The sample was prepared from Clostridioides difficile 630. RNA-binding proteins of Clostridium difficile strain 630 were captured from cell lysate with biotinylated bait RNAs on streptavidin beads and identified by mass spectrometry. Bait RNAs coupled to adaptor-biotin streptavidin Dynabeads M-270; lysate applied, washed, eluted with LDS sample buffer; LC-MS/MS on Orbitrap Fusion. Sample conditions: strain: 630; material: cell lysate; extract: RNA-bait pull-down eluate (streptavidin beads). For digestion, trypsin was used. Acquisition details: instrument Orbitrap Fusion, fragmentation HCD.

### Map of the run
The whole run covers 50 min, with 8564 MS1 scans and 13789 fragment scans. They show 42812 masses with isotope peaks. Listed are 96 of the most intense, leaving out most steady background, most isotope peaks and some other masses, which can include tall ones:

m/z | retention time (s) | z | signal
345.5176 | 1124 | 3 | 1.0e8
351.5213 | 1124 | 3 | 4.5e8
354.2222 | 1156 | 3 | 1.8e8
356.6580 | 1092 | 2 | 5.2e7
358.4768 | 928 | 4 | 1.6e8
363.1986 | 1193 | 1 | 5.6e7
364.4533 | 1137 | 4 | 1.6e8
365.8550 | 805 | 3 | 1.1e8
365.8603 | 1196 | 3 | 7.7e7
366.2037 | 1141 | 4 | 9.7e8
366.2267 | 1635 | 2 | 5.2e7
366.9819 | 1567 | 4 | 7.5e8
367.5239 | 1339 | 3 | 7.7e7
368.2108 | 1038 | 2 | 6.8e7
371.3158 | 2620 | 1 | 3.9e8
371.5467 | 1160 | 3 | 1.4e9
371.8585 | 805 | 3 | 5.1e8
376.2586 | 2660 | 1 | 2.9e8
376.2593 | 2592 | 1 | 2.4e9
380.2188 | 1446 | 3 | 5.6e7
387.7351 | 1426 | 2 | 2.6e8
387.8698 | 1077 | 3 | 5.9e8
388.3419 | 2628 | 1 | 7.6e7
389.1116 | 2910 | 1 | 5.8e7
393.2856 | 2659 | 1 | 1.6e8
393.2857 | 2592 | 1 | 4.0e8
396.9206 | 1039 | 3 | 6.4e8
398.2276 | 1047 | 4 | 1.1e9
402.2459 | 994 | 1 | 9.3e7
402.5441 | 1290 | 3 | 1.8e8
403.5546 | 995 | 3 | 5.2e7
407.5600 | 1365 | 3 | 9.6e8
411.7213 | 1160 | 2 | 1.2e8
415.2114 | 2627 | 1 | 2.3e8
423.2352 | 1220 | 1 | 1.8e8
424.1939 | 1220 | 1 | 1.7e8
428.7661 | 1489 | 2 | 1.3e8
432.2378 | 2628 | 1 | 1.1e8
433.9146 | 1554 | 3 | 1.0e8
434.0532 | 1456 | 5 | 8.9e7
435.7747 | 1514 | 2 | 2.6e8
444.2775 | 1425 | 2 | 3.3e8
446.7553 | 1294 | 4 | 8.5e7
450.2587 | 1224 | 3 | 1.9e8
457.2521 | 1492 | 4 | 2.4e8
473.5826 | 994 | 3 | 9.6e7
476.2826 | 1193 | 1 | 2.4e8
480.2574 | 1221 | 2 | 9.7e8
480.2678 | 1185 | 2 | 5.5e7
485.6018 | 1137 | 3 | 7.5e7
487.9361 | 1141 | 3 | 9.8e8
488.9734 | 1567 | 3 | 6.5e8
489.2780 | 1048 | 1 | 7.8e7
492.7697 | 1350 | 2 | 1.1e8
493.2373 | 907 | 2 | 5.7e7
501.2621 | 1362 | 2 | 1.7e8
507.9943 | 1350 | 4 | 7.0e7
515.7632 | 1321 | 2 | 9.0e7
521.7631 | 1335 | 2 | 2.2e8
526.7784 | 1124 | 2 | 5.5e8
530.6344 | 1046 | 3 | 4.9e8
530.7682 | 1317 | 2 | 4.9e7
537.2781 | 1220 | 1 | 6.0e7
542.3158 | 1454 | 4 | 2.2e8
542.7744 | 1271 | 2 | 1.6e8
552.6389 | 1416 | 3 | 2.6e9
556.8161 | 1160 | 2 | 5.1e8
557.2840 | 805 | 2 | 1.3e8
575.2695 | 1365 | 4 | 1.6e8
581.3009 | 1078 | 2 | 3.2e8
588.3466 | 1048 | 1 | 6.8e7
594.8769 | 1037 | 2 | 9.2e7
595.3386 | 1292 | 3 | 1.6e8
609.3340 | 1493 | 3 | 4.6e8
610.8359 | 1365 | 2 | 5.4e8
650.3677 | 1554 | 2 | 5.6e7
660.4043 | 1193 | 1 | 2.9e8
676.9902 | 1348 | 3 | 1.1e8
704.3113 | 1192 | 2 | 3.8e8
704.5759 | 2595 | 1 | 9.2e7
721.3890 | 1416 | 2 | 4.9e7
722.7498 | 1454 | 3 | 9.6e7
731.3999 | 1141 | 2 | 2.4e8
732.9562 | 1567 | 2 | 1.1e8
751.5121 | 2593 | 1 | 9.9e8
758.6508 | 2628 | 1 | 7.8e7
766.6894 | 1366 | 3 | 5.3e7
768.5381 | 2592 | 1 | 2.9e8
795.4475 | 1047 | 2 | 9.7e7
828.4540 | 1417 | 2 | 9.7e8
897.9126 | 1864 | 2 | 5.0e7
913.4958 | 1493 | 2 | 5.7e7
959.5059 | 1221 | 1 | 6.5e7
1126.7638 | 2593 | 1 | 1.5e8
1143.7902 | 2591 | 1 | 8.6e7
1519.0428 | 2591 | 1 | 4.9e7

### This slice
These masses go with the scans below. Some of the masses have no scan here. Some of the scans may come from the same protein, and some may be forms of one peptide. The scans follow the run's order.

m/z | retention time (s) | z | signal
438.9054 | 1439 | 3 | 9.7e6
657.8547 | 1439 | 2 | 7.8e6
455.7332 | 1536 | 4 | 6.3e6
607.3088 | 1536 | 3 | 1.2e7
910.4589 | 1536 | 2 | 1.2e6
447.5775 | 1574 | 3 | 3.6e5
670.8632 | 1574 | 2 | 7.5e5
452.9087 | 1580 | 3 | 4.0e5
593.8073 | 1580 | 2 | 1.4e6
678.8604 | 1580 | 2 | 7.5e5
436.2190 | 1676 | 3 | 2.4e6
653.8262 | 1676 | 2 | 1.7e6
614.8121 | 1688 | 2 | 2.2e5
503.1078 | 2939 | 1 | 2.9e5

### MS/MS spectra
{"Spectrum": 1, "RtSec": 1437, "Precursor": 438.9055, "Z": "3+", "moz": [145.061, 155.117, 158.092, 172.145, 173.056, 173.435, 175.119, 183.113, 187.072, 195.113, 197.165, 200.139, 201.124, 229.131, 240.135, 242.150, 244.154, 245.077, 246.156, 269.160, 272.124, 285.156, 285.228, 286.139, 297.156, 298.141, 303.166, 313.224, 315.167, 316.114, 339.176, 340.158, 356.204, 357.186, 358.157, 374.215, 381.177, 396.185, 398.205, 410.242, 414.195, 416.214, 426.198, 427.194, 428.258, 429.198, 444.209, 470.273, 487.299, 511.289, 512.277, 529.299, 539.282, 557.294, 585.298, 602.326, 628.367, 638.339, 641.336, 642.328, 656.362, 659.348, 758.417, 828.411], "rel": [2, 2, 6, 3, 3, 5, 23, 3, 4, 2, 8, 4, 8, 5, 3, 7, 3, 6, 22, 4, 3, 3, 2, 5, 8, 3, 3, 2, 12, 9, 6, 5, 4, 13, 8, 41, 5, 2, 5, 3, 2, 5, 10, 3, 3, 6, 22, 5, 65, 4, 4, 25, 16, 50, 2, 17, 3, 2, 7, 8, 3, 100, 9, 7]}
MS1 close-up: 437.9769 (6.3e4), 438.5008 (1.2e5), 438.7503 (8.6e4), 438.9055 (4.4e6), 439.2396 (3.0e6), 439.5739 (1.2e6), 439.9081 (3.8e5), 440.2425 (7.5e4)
Assignments:
y6: 659.348
y4: 487.299
b5: 557.294
y3: 374.215
a5: 529.299
y1: 175.119
y2: 246.156
b4: 444.209
y5: 602.326
b5-H2O: 539.282
y3-NH3: 357.186
b3: 315.167
b4-H2O: 426.198
y7: 758.417
int(ADE): 316.114
y6-NH3: 642.328
b3-H2O: 297.156
b8: 828.411
int(LQ): 242.150
y6-H2O: 641.336
y1-NH3: 158.092
int(DE): 245.077
int(ADEL): 429.198
int(GDL): 286.139
a4: 416.214
y2-NH3: 229.131
y4-NH3: 470.273
y3-H2O: 356.204
int(AD): 187.072
b2: 200.139
a2: 172.145
int(GD): 173.056
b6: 656.362
y4++: 244.154
int(VGD): 272.124
b2-NH3: 183.113
a6: 628.367
b3-NH3: 298.141
y5-NH3: 585.298
int(GD-CO): 145.061
int(GDLQ): 414.195
Peptide: KADELVGDLQAR (99%)

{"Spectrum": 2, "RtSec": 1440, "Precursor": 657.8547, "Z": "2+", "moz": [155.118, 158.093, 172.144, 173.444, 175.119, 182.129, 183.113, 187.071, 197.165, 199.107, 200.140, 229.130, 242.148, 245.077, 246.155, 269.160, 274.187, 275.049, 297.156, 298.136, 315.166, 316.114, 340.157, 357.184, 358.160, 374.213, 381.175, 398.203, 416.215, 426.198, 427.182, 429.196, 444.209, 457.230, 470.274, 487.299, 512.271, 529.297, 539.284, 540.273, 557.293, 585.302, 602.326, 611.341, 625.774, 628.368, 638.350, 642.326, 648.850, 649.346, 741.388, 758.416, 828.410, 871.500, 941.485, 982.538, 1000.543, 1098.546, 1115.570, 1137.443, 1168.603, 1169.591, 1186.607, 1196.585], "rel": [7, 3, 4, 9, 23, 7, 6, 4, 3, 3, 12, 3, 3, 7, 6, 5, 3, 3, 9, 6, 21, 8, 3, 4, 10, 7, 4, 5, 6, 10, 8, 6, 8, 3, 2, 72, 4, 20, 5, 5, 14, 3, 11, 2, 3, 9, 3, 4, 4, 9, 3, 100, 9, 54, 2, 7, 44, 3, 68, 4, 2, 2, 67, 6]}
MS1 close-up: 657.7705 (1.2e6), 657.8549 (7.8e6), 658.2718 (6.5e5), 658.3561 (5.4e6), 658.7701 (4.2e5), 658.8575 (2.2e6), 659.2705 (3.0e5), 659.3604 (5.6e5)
The same neutral mass as scan 1, in a different charge state and at about the same time. The peaks in common include scan 1's b5, b8, y1, y2, y3, y4, y5 and y7.
Assignments:
y7: 758.416
y4: 487.299
y10: 1115.570
y11: 1186.607
y8: 871.500
y9: 1000.543
y1: 175.119
b3: 315.166
a5: 529.297
b5: 557.293
b2: 200.140
y5: 602.326
b4-H2O: 426.198
int(DEL): 358.160
parent-NH3++: 649.346
b8: 828.410
b3-H2O: 297.156
b4: 444.209
int(ADE): 316.114
b4-NH3: 427.182
y9-H2O: 982.538
int(DE): 245.077
y3: 374.213
b2-H2O: 182.129
a4: 416.215
b2-NH3: 183.113
int(ADEL): 429.196
y2: 246.155
b5-H2O: 539.284
y3-NH3: 357.184
parent-H2O++: 648.850
a2: 172.144
y6-NH3: 642.326
int(AD): 187.071
y2-NH3: 229.130
y10-NH3: 1098.546
y7-NH3: 741.388
y1-NH3: 158.093
y5-NH3: 585.302
int(LQ): 242.148
int(DELV): 457.230
b6-H2O: 638.350
y4-NH3: 470.274
y11-H2O: 1168.603
y11-NH3: 1169.591
Peptide: KADELVGDLQAR (99%)

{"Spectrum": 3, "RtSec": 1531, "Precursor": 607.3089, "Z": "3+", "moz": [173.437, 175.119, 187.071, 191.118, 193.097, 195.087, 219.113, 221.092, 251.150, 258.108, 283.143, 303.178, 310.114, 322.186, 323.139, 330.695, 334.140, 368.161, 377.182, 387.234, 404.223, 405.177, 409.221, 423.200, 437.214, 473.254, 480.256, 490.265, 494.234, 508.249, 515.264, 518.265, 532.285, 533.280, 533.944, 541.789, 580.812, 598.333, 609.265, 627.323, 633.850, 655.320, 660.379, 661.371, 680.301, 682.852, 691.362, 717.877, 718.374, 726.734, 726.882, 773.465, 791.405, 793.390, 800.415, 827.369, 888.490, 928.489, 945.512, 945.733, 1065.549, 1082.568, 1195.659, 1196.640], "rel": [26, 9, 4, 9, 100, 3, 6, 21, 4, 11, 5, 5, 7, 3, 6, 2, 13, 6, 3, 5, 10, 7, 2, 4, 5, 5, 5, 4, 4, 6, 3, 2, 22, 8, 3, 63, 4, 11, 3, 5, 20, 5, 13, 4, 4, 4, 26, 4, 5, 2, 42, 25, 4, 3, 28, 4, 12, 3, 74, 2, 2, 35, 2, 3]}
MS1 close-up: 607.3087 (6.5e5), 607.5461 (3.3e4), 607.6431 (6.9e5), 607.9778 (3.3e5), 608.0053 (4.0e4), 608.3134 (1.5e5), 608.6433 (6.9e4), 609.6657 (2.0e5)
Assignments:
a2: 193.097
y8: 945.512
y9++: 541.789
y13++: 726.882
y9: 1082.568
y14++: 800.415
y12++: 691.362
y6: 773.465
y4: 532.285
b2: 221.092
y11++: 633.850
int(FAD): 334.140
y5: 660.379
y7: 888.490
int(ADA): 258.108
y10++: 598.333
y3: 404.223
y1: 175.119
int(FA-CO): 191.118
y9-NH3++: 533.280
int(FADA): 405.177
int(HGD): 310.114
int(FA): 219.113
b3: 368.161
y6++: 387.234
int(DALH): 437.214
y13-NH3++: 718.374
y2: 303.178
int(AD): 187.071
y12-NH3++: 682.852
y13-H2O++: 717.877
int(LHGD): 423.200
y14-H2O++: 791.405
int(LH): 251.150
y8-NH3: 928.489
int(HG): 195.087
int(ALH): 322.186
y14+++: 533.944
y10: 1195.659
y9-NH3: 1065.549
y5++: 330.695
Peptide: GYFADALHGDLKQTQR (99%)

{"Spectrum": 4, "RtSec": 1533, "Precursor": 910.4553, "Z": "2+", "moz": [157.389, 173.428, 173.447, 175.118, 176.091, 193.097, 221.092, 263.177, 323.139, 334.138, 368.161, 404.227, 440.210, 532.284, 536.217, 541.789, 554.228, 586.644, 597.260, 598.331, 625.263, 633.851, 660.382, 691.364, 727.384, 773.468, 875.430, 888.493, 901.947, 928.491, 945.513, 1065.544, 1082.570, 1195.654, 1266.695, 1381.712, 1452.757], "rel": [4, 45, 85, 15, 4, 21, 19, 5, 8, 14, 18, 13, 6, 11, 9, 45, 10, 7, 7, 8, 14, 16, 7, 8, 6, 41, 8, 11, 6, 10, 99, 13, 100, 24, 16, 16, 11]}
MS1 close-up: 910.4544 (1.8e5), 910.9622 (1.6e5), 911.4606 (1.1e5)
The same neutral mass as scan 3, at another charge and at about the same time. Shared peaks include scan 3's y7, y8, y9, y9++, y10, y10++, y11++ and y12++.
Assignments:
y9: 1082.570
y8: 945.513
y9++: 541.789
y6: 773.468
y10: 1195.654
a2: 193.097
b2: 221.092
b3: 368.161
y11: 1266.695
y12: 1381.712
y11++: 633.851
y1: 175.118
int(FAD): 334.138
b6: 625.263
y9-NH3: 1065.544
y3: 404.227
y13: 1452.757
y7: 888.493
y4: 532.284
b5: 554.228
y8-NH3: 928.491
b5-H2O: 536.217
y12++: 691.364
y10++: 598.331
y5: 660.382
parent-NH3++: 901.947
Peptide: GYFADALHGDLKQTQR (99%)

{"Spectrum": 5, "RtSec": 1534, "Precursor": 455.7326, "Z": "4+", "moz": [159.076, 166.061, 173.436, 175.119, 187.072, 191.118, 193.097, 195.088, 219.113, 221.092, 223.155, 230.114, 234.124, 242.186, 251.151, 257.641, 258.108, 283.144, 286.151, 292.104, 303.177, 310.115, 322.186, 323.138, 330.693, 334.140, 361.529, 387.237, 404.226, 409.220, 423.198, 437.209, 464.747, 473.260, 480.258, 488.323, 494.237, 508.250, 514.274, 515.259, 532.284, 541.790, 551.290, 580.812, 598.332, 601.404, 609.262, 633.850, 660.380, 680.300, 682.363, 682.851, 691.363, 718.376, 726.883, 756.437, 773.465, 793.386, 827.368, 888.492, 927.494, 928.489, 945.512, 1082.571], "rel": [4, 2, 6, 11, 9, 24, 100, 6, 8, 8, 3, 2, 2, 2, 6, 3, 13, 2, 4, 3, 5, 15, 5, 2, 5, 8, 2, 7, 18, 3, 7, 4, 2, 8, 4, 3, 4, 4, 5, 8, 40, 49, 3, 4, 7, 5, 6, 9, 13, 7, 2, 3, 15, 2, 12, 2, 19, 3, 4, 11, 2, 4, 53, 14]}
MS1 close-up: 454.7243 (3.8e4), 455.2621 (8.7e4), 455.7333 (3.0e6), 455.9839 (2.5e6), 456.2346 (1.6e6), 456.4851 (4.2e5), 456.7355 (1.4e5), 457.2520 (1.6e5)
The same neutral mass as scan 3, in a different charge state and at about the same time. Shared peaks include that scan's y7, y8, y9, y9++, y10++, y11++, y12++ and y13++.
Assignments:
a2: 193.097
y8: 945.512
y9++: 541.790
y4: 532.284
int(FA-CO): 191.118
y6: 773.465
y3: 404.226
int(HGD): 310.115
y12++: 691.363
y9: 1082.571
y5: 660.380
int(ADA): 258.108
y13++: 726.883
y7: 888.492
y1: 175.119
int(AD): 187.072
y11++: 633.850
int(FA): 219.113
y4-NH3: 515.259
b2: 221.092
int(FAD): 334.140
y8++: 473.260
y6++: 387.237
y10++: 598.332
int(LHGD): 423.198
int(HG): 195.088
int(LH): 251.151
y5++: 330.693
int(ALH): 322.186
y4-H2O: 514.274
y2: 303.177
y8-NH3: 928.489
int(AD-CO): 159.076
y2-NH3: 286.151
y12-NH3++: 682.851
int(LH-CO): 223.155
y4-H2O++: 257.641
y8-H2O: 927.494
int(QT): 230.114
y12-H2O++: 682.363
y6-NH3: 756.437
y9+++: 361.529
y13-NH3++: 718.376
y8-NH3++: 464.747
int(LK): 242.186
Peptide: GYFADALHGDLKQTQR (99%)

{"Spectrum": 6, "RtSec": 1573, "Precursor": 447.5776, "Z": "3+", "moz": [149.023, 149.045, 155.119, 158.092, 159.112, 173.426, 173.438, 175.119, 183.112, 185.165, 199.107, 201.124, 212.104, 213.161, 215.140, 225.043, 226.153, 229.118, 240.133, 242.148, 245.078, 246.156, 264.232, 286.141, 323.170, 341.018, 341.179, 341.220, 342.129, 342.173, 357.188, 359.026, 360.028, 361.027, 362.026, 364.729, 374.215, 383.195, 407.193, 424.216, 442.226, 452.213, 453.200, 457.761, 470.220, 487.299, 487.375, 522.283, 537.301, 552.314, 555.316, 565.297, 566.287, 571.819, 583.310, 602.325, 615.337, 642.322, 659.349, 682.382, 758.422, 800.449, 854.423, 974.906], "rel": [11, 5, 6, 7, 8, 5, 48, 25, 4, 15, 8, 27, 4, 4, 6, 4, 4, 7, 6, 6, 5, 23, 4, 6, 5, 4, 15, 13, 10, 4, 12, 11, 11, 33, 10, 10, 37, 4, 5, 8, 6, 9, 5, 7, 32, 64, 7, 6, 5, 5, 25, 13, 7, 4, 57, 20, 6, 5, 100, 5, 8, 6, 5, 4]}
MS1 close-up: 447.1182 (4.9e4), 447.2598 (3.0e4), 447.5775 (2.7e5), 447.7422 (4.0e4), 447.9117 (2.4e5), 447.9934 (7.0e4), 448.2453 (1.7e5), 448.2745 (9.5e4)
Relative to scan 2, the neutral mass is about 26.02 Da heavier. The peaks in common include that scan's y1, y2, y3, y4, y5 and y7. Shifted by that mass: scan 2's b2 to 226.153, b3 to 341.179, b4 to 470.220, b5 to 583.310, b8 to 854.423.
Assignments:
y6: 659.349
y4: 487.299
b5: 583.310
y3: 374.215
b4: 470.220
int(DL-CO): 201.124
a5: 555.316
y1: 175.119
y2: 246.156
y5: 602.325
int(LV-CO): 185.165
b3: 341.179
b5-H2O: 565.297
y3-NH3: 357.188
b4-H2O: 452.213
y7: 758.422
b5-NH3: 566.287
y1-NH3: 158.092
int(DL): 229.118
b1: 155.119
int(GDL): 286.141
a4: 442.226
int(LQ): 242.148
y6-NH3: 642.322
b3-H2O: 323.170
int(DE): 245.078
b6: 682.382
b4-NH3: 453.200
b8: 854.423
b2: 226.153
int(LV): 213.161
Peptide: (+26)-KADELVGDLQAR (90%)

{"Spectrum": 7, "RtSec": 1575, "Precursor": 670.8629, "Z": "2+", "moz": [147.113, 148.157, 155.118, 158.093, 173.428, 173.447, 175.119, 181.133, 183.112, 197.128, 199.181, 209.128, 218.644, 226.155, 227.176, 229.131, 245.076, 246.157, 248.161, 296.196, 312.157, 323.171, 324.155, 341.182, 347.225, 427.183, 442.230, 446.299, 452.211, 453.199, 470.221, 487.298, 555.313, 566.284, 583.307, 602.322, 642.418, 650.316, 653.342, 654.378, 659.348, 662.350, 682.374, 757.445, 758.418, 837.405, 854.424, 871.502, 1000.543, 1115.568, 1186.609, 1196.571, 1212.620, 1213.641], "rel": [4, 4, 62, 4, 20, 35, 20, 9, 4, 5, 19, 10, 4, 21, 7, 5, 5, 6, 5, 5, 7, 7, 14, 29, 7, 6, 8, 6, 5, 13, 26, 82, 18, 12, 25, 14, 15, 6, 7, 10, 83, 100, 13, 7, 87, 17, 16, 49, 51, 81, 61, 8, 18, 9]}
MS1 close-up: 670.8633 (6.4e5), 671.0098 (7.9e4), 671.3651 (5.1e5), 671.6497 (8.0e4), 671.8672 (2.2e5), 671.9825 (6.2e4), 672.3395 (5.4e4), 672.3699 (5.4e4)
The same neutral mass as scan 6, at another charge and at about the same time. Recurring here: scan 6's b6, b8, y1, y2, y4, y5, y6 and y7.
Assignments:
parent-NH3++: 662.350
y7: 758.418
y6: 659.348
y4: 487.298
y10: 1115.568
b1: 155.118
y11: 1186.609
y9: 1000.543
y8: 871.502
b3: 341.182
b4: 470.221
b5: 583.307
b2: 226.155
y1: 175.119
a5: 555.313
b8-NH3: 837.405
b8: 854.424
y5: 602.322
b3-NH3: 324.155
b4-NH3: 453.199
b6: 682.374
b5-NH3: 566.284
a6: 654.378
b2-NH3: 209.128
a4: 442.230
b3-H2O: 323.171
y2: 246.157
y2-NH3: 229.131
int(DE): 245.076
b4-H2O: 452.211
y1-NH3: 158.093
Peptide: (+26)-KADELVGDLQAR (90%)

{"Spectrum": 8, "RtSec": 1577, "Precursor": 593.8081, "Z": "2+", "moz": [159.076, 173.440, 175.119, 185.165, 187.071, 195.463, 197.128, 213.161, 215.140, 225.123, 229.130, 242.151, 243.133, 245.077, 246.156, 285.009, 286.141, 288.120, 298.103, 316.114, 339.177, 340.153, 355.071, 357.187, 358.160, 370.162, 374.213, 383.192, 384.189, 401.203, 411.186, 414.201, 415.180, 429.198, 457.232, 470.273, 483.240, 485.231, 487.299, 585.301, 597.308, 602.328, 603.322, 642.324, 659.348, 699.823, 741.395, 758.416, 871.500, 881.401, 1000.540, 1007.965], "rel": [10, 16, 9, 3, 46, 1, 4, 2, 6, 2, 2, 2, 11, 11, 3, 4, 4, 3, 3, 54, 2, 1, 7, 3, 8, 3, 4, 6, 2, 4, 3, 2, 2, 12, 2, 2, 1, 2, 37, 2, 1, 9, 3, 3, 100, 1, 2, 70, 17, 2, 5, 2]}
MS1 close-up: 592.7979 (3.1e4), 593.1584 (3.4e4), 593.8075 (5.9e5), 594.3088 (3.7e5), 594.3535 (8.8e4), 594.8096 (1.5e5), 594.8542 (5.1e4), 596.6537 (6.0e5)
Against scan 1, the neutral mass is about 128.09 Da lighter. Recurring here: that scan's y1, y2, y3, y4, y5, y6 and y7. Shifted by that mass: that scan's b3 to 187.071 (b2 here), b4 to 316.114 (b3 here), b5 to 429.198 (b4 here).
Assignments:
y6: 659.348
y7: 758.416
b3: 316.114
b2: 187.071
y4: 487.299
y8: 871.500
b4: 429.198
int(EL): 243.133
int(DE): 245.077
a2: 159.076
y5: 602.328
y1: 175.119
int(DEL): 358.160
int(EL-CO): 215.140
y9: 1000.540
int(GDL): 286.141
y3: 374.213
a4: 401.203
y2: 246.156
a3: 288.120
b4-H2O: 411.186
int(LV-CO): 185.165
b3-H2O: 298.103
y3-NH3: 357.187
y6-NH3: 642.324
y7-NH3: 741.395
int(LQ): 242.151
int(EL-H2O): 225.123
int(LV): 213.161
y4-NH3: 470.273
int(DELV): 457.232
y2-NH3: 229.130
int(GDLQ): 414.201
int(DEL-H2O): 340.153
Peptide: ADELVGDLQAR (99%)

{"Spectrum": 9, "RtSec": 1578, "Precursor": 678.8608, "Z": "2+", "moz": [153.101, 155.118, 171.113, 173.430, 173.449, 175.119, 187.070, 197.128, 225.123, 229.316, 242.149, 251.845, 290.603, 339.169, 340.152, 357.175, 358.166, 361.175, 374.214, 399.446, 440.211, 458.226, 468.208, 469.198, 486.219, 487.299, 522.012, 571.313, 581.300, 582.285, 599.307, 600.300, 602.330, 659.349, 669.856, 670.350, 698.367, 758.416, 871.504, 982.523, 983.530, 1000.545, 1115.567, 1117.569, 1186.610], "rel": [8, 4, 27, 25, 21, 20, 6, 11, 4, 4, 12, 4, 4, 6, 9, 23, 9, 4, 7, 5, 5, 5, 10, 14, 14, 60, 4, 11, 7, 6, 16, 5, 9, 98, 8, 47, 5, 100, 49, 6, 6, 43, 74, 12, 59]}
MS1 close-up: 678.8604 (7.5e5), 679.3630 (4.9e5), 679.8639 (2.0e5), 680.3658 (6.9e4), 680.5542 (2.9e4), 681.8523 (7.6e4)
Compared with scan 2, the neutral mass is about 42.01 Da heavier. Shared peaks include that scan's y3, y4, y5, y7, y8, y9, y10 and y11. Moved by the same mass: scan 2's b2 to 242.149, b3 to 357.175, b4 to 486.219, b5 to 599.307.
Assignments:
y7: 758.416
y6: 659.349
y10: 1115.567
y4: 487.299
y11: 1186.610
y8: 871.504
parent-NH3++: 670.350
y9: 1000.545
b1: 171.113
b3: 357.175
y1: 175.119
b5: 599.307
b4-NH3: 469.198
b4: 486.219
b2: 242.149
a5: 571.313
b4-H2O: 468.208
b3-NH3: 340.152
y5: 602.330
parent-H2O++: 669.856
b5-H2O: 581.300
y3: 374.214
b3-H2O: 339.169
y9-NH3: 983.530
y9-H2O: 982.523
int(AD): 187.070
b5-NH3: 582.285
b6: 698.367
a4: 458.226
b2-NH3: 225.123
Peptide: (ac)-KADELVGDLQAR (90%)

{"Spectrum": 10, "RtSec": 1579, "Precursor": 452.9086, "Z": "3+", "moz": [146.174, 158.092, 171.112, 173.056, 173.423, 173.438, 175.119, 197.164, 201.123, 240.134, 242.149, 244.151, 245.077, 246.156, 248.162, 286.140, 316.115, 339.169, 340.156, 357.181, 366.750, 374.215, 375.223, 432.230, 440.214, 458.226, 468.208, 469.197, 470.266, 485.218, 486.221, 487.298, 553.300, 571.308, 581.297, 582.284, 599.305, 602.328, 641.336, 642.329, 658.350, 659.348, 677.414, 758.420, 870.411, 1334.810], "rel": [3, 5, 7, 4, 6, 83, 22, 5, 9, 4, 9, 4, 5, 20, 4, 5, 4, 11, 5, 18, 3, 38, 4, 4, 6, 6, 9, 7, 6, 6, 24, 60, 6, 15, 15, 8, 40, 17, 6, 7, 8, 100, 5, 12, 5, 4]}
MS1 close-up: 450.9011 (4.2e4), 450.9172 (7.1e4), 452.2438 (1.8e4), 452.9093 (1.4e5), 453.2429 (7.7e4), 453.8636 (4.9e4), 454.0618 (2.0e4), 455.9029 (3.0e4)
Same neutral mass as scan 9, in a different charge state and at about the same time. Recurring here: scan 9's b4, b5, y1, y3, y4, y5, y6 and y7.
Assignments:
y6: 659.348
y4: 487.298
b5: 599.305
y3: 374.215
b4: 486.221
y1: 175.119
y2: 246.156
b3: 357.181
y5: 602.328
a5: 571.308
b5-H2O: 581.297
y7: 758.420
b3-H2O: 339.169
b4-H2O: 468.208
b2: 242.149
b5-NH3: 582.284
b1: 171.112
b4-NH3: 469.197
y6-NH3: 642.329
a4: 458.226
y6-H2O: 641.336
y4-NH3: 470.266
int(DE): 245.077
b8: 870.411
int(GDL): 286.140
y1-NH3: 158.092
b3-NH3: 340.156
y4++: 244.151
int(ADE): 316.115
int(GD): 173.056
Peptide: (ac)-KADELVGDLQAR (90%)

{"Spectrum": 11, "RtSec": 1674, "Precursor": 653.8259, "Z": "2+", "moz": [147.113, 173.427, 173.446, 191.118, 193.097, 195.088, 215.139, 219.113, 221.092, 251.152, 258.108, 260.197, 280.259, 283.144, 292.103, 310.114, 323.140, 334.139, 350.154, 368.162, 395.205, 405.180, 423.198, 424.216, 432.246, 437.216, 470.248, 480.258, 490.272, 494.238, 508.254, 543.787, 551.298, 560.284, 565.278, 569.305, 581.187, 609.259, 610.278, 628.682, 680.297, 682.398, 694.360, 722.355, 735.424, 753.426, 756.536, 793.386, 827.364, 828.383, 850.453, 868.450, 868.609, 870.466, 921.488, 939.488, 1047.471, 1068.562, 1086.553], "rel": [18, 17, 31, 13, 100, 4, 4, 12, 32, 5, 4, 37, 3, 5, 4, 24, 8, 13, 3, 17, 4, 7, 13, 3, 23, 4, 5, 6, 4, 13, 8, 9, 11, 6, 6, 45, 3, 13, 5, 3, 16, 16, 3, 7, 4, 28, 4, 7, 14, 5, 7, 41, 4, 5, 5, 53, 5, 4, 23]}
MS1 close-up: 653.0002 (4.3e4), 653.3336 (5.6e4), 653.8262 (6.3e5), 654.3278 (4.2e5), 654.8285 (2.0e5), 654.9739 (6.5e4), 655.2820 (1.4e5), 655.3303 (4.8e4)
Compared with scan 4, this peptide measures about 513.26 Da lighter. The peaks in common include that scan's b2 and b3. Shifted by that mass: that scan's y8 to 432.246 (y4 here), y9 to 569.305 (y5 here), y11 to 753.426 (y7 here), y12 to 868.450 (y8 here), y13 to 939.488 (y9 here).
Assignments:
a2: 193.097
y9: 939.488
y5: 569.305
y8: 868.450
y2: 260.197
b2: 221.092
y7: 753.426
int(HGD): 310.114
y10: 1086.553
y4: 432.246
y1: 147.113
b3: 368.162
int(LHGD): 423.198
int(FA-CO): 191.118
int(FAD): 334.139
int(FA): 219.113
y5-H2O: 551.298
y10++: 543.787
int(FADA): 405.180
y9++: 470.248
int(LH): 251.152
y9-H2O: 921.488
int(DALH): 437.216
y7-H2O: 735.424
int(HG): 195.088
int(ADA): 258.108
b3-H2O: 350.154
Peptide: GYFADALHGDLK (99%)

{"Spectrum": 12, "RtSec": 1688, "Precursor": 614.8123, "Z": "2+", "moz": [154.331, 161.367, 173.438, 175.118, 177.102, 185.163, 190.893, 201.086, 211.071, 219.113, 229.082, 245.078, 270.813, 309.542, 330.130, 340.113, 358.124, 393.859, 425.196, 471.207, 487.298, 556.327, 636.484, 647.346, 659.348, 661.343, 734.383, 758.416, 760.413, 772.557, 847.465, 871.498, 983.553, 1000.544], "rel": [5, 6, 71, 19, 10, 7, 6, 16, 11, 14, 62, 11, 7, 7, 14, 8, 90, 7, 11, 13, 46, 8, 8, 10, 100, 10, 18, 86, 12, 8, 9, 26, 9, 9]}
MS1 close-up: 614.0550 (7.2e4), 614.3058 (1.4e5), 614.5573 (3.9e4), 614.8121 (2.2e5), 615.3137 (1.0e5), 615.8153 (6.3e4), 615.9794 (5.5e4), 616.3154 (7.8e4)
Compared with scan 8, this peptide measures about 42.01 Da heavier. The peaks in common include that scan's y1, y4, y6, y7, y8 and y9. Moved by the same mass: that scan's b2 to 229.082, b3 to 358.124, b4 to 471.207.
Assignments:
y6: 659.348
b3: 358.124
y7: 758.416
b2: 229.082
y4: 487.298
y8: 871.498
y1: 175.118
a2: 201.086
a3: 330.130
b4: 471.207
int(DE): 245.078
b2-H2O: 211.071
y9: 1000.544
b3-H2O: 340.113
Peptide: (ac)-ADELVGDLQAR (85%)

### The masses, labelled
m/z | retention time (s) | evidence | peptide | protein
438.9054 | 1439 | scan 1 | KADELVGDLQAR | ATP-dependent RNA helicase CshA (Q189V7)
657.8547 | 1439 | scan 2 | KADELVGDLQAR | ATP-dependent RNA helicase CshA (Q189V7)
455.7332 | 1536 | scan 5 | GYFADALHGDLKQTQR | ATP-dependent RNA helicase CshA (Q189V7)
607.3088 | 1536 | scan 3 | GYFADALHGDLKQTQR | ATP-dependent RNA helicase CshA (Q189V7)
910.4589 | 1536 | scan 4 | GYFADALHGDLKQTQR | ATP-dependent RNA helicase CshA (Q189V7)
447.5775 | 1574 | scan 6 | (+26)-KADELVGDLQAR | ATP-dependent RNA helicase CshA (Q189V7)
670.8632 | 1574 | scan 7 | (+26)-KADELVGDLQAR | ATP-dependent RNA helicase CshA (Q189V7)
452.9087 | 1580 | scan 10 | (ac)-KADELVGDLQAR | ATP-dependent RNA helicase CshA (Q189V7)
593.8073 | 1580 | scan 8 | ADELVGDLQAR | ATP-dependent RNA helicase CshA (Q189V7)
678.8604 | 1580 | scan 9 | (ac)-KADELVGDLQAR | ATP-dependent RNA helicase CshA (Q189V7)
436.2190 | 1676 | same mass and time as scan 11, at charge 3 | GYFADALHGDLK | ATP-dependent RNA helicase CshA (Q189V7)
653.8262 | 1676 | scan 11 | GYFADALHGDLK | ATP-dependent RNA helicase CshA (Q189V7)
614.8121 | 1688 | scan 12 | (ac)-ADELVGDLQAR | ATP-dependent RNA helicase CshA (Q189V7)
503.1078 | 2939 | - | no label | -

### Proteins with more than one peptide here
- Scans 1, 2, 3, 4, 5, 6, 7, 8, 9, 10, 11 and 12: 4 peptides of ATP-dependent RNA helicase CshA (CD630_07610, Q189V7). These scans cover residues 255-282 of its 537 residues.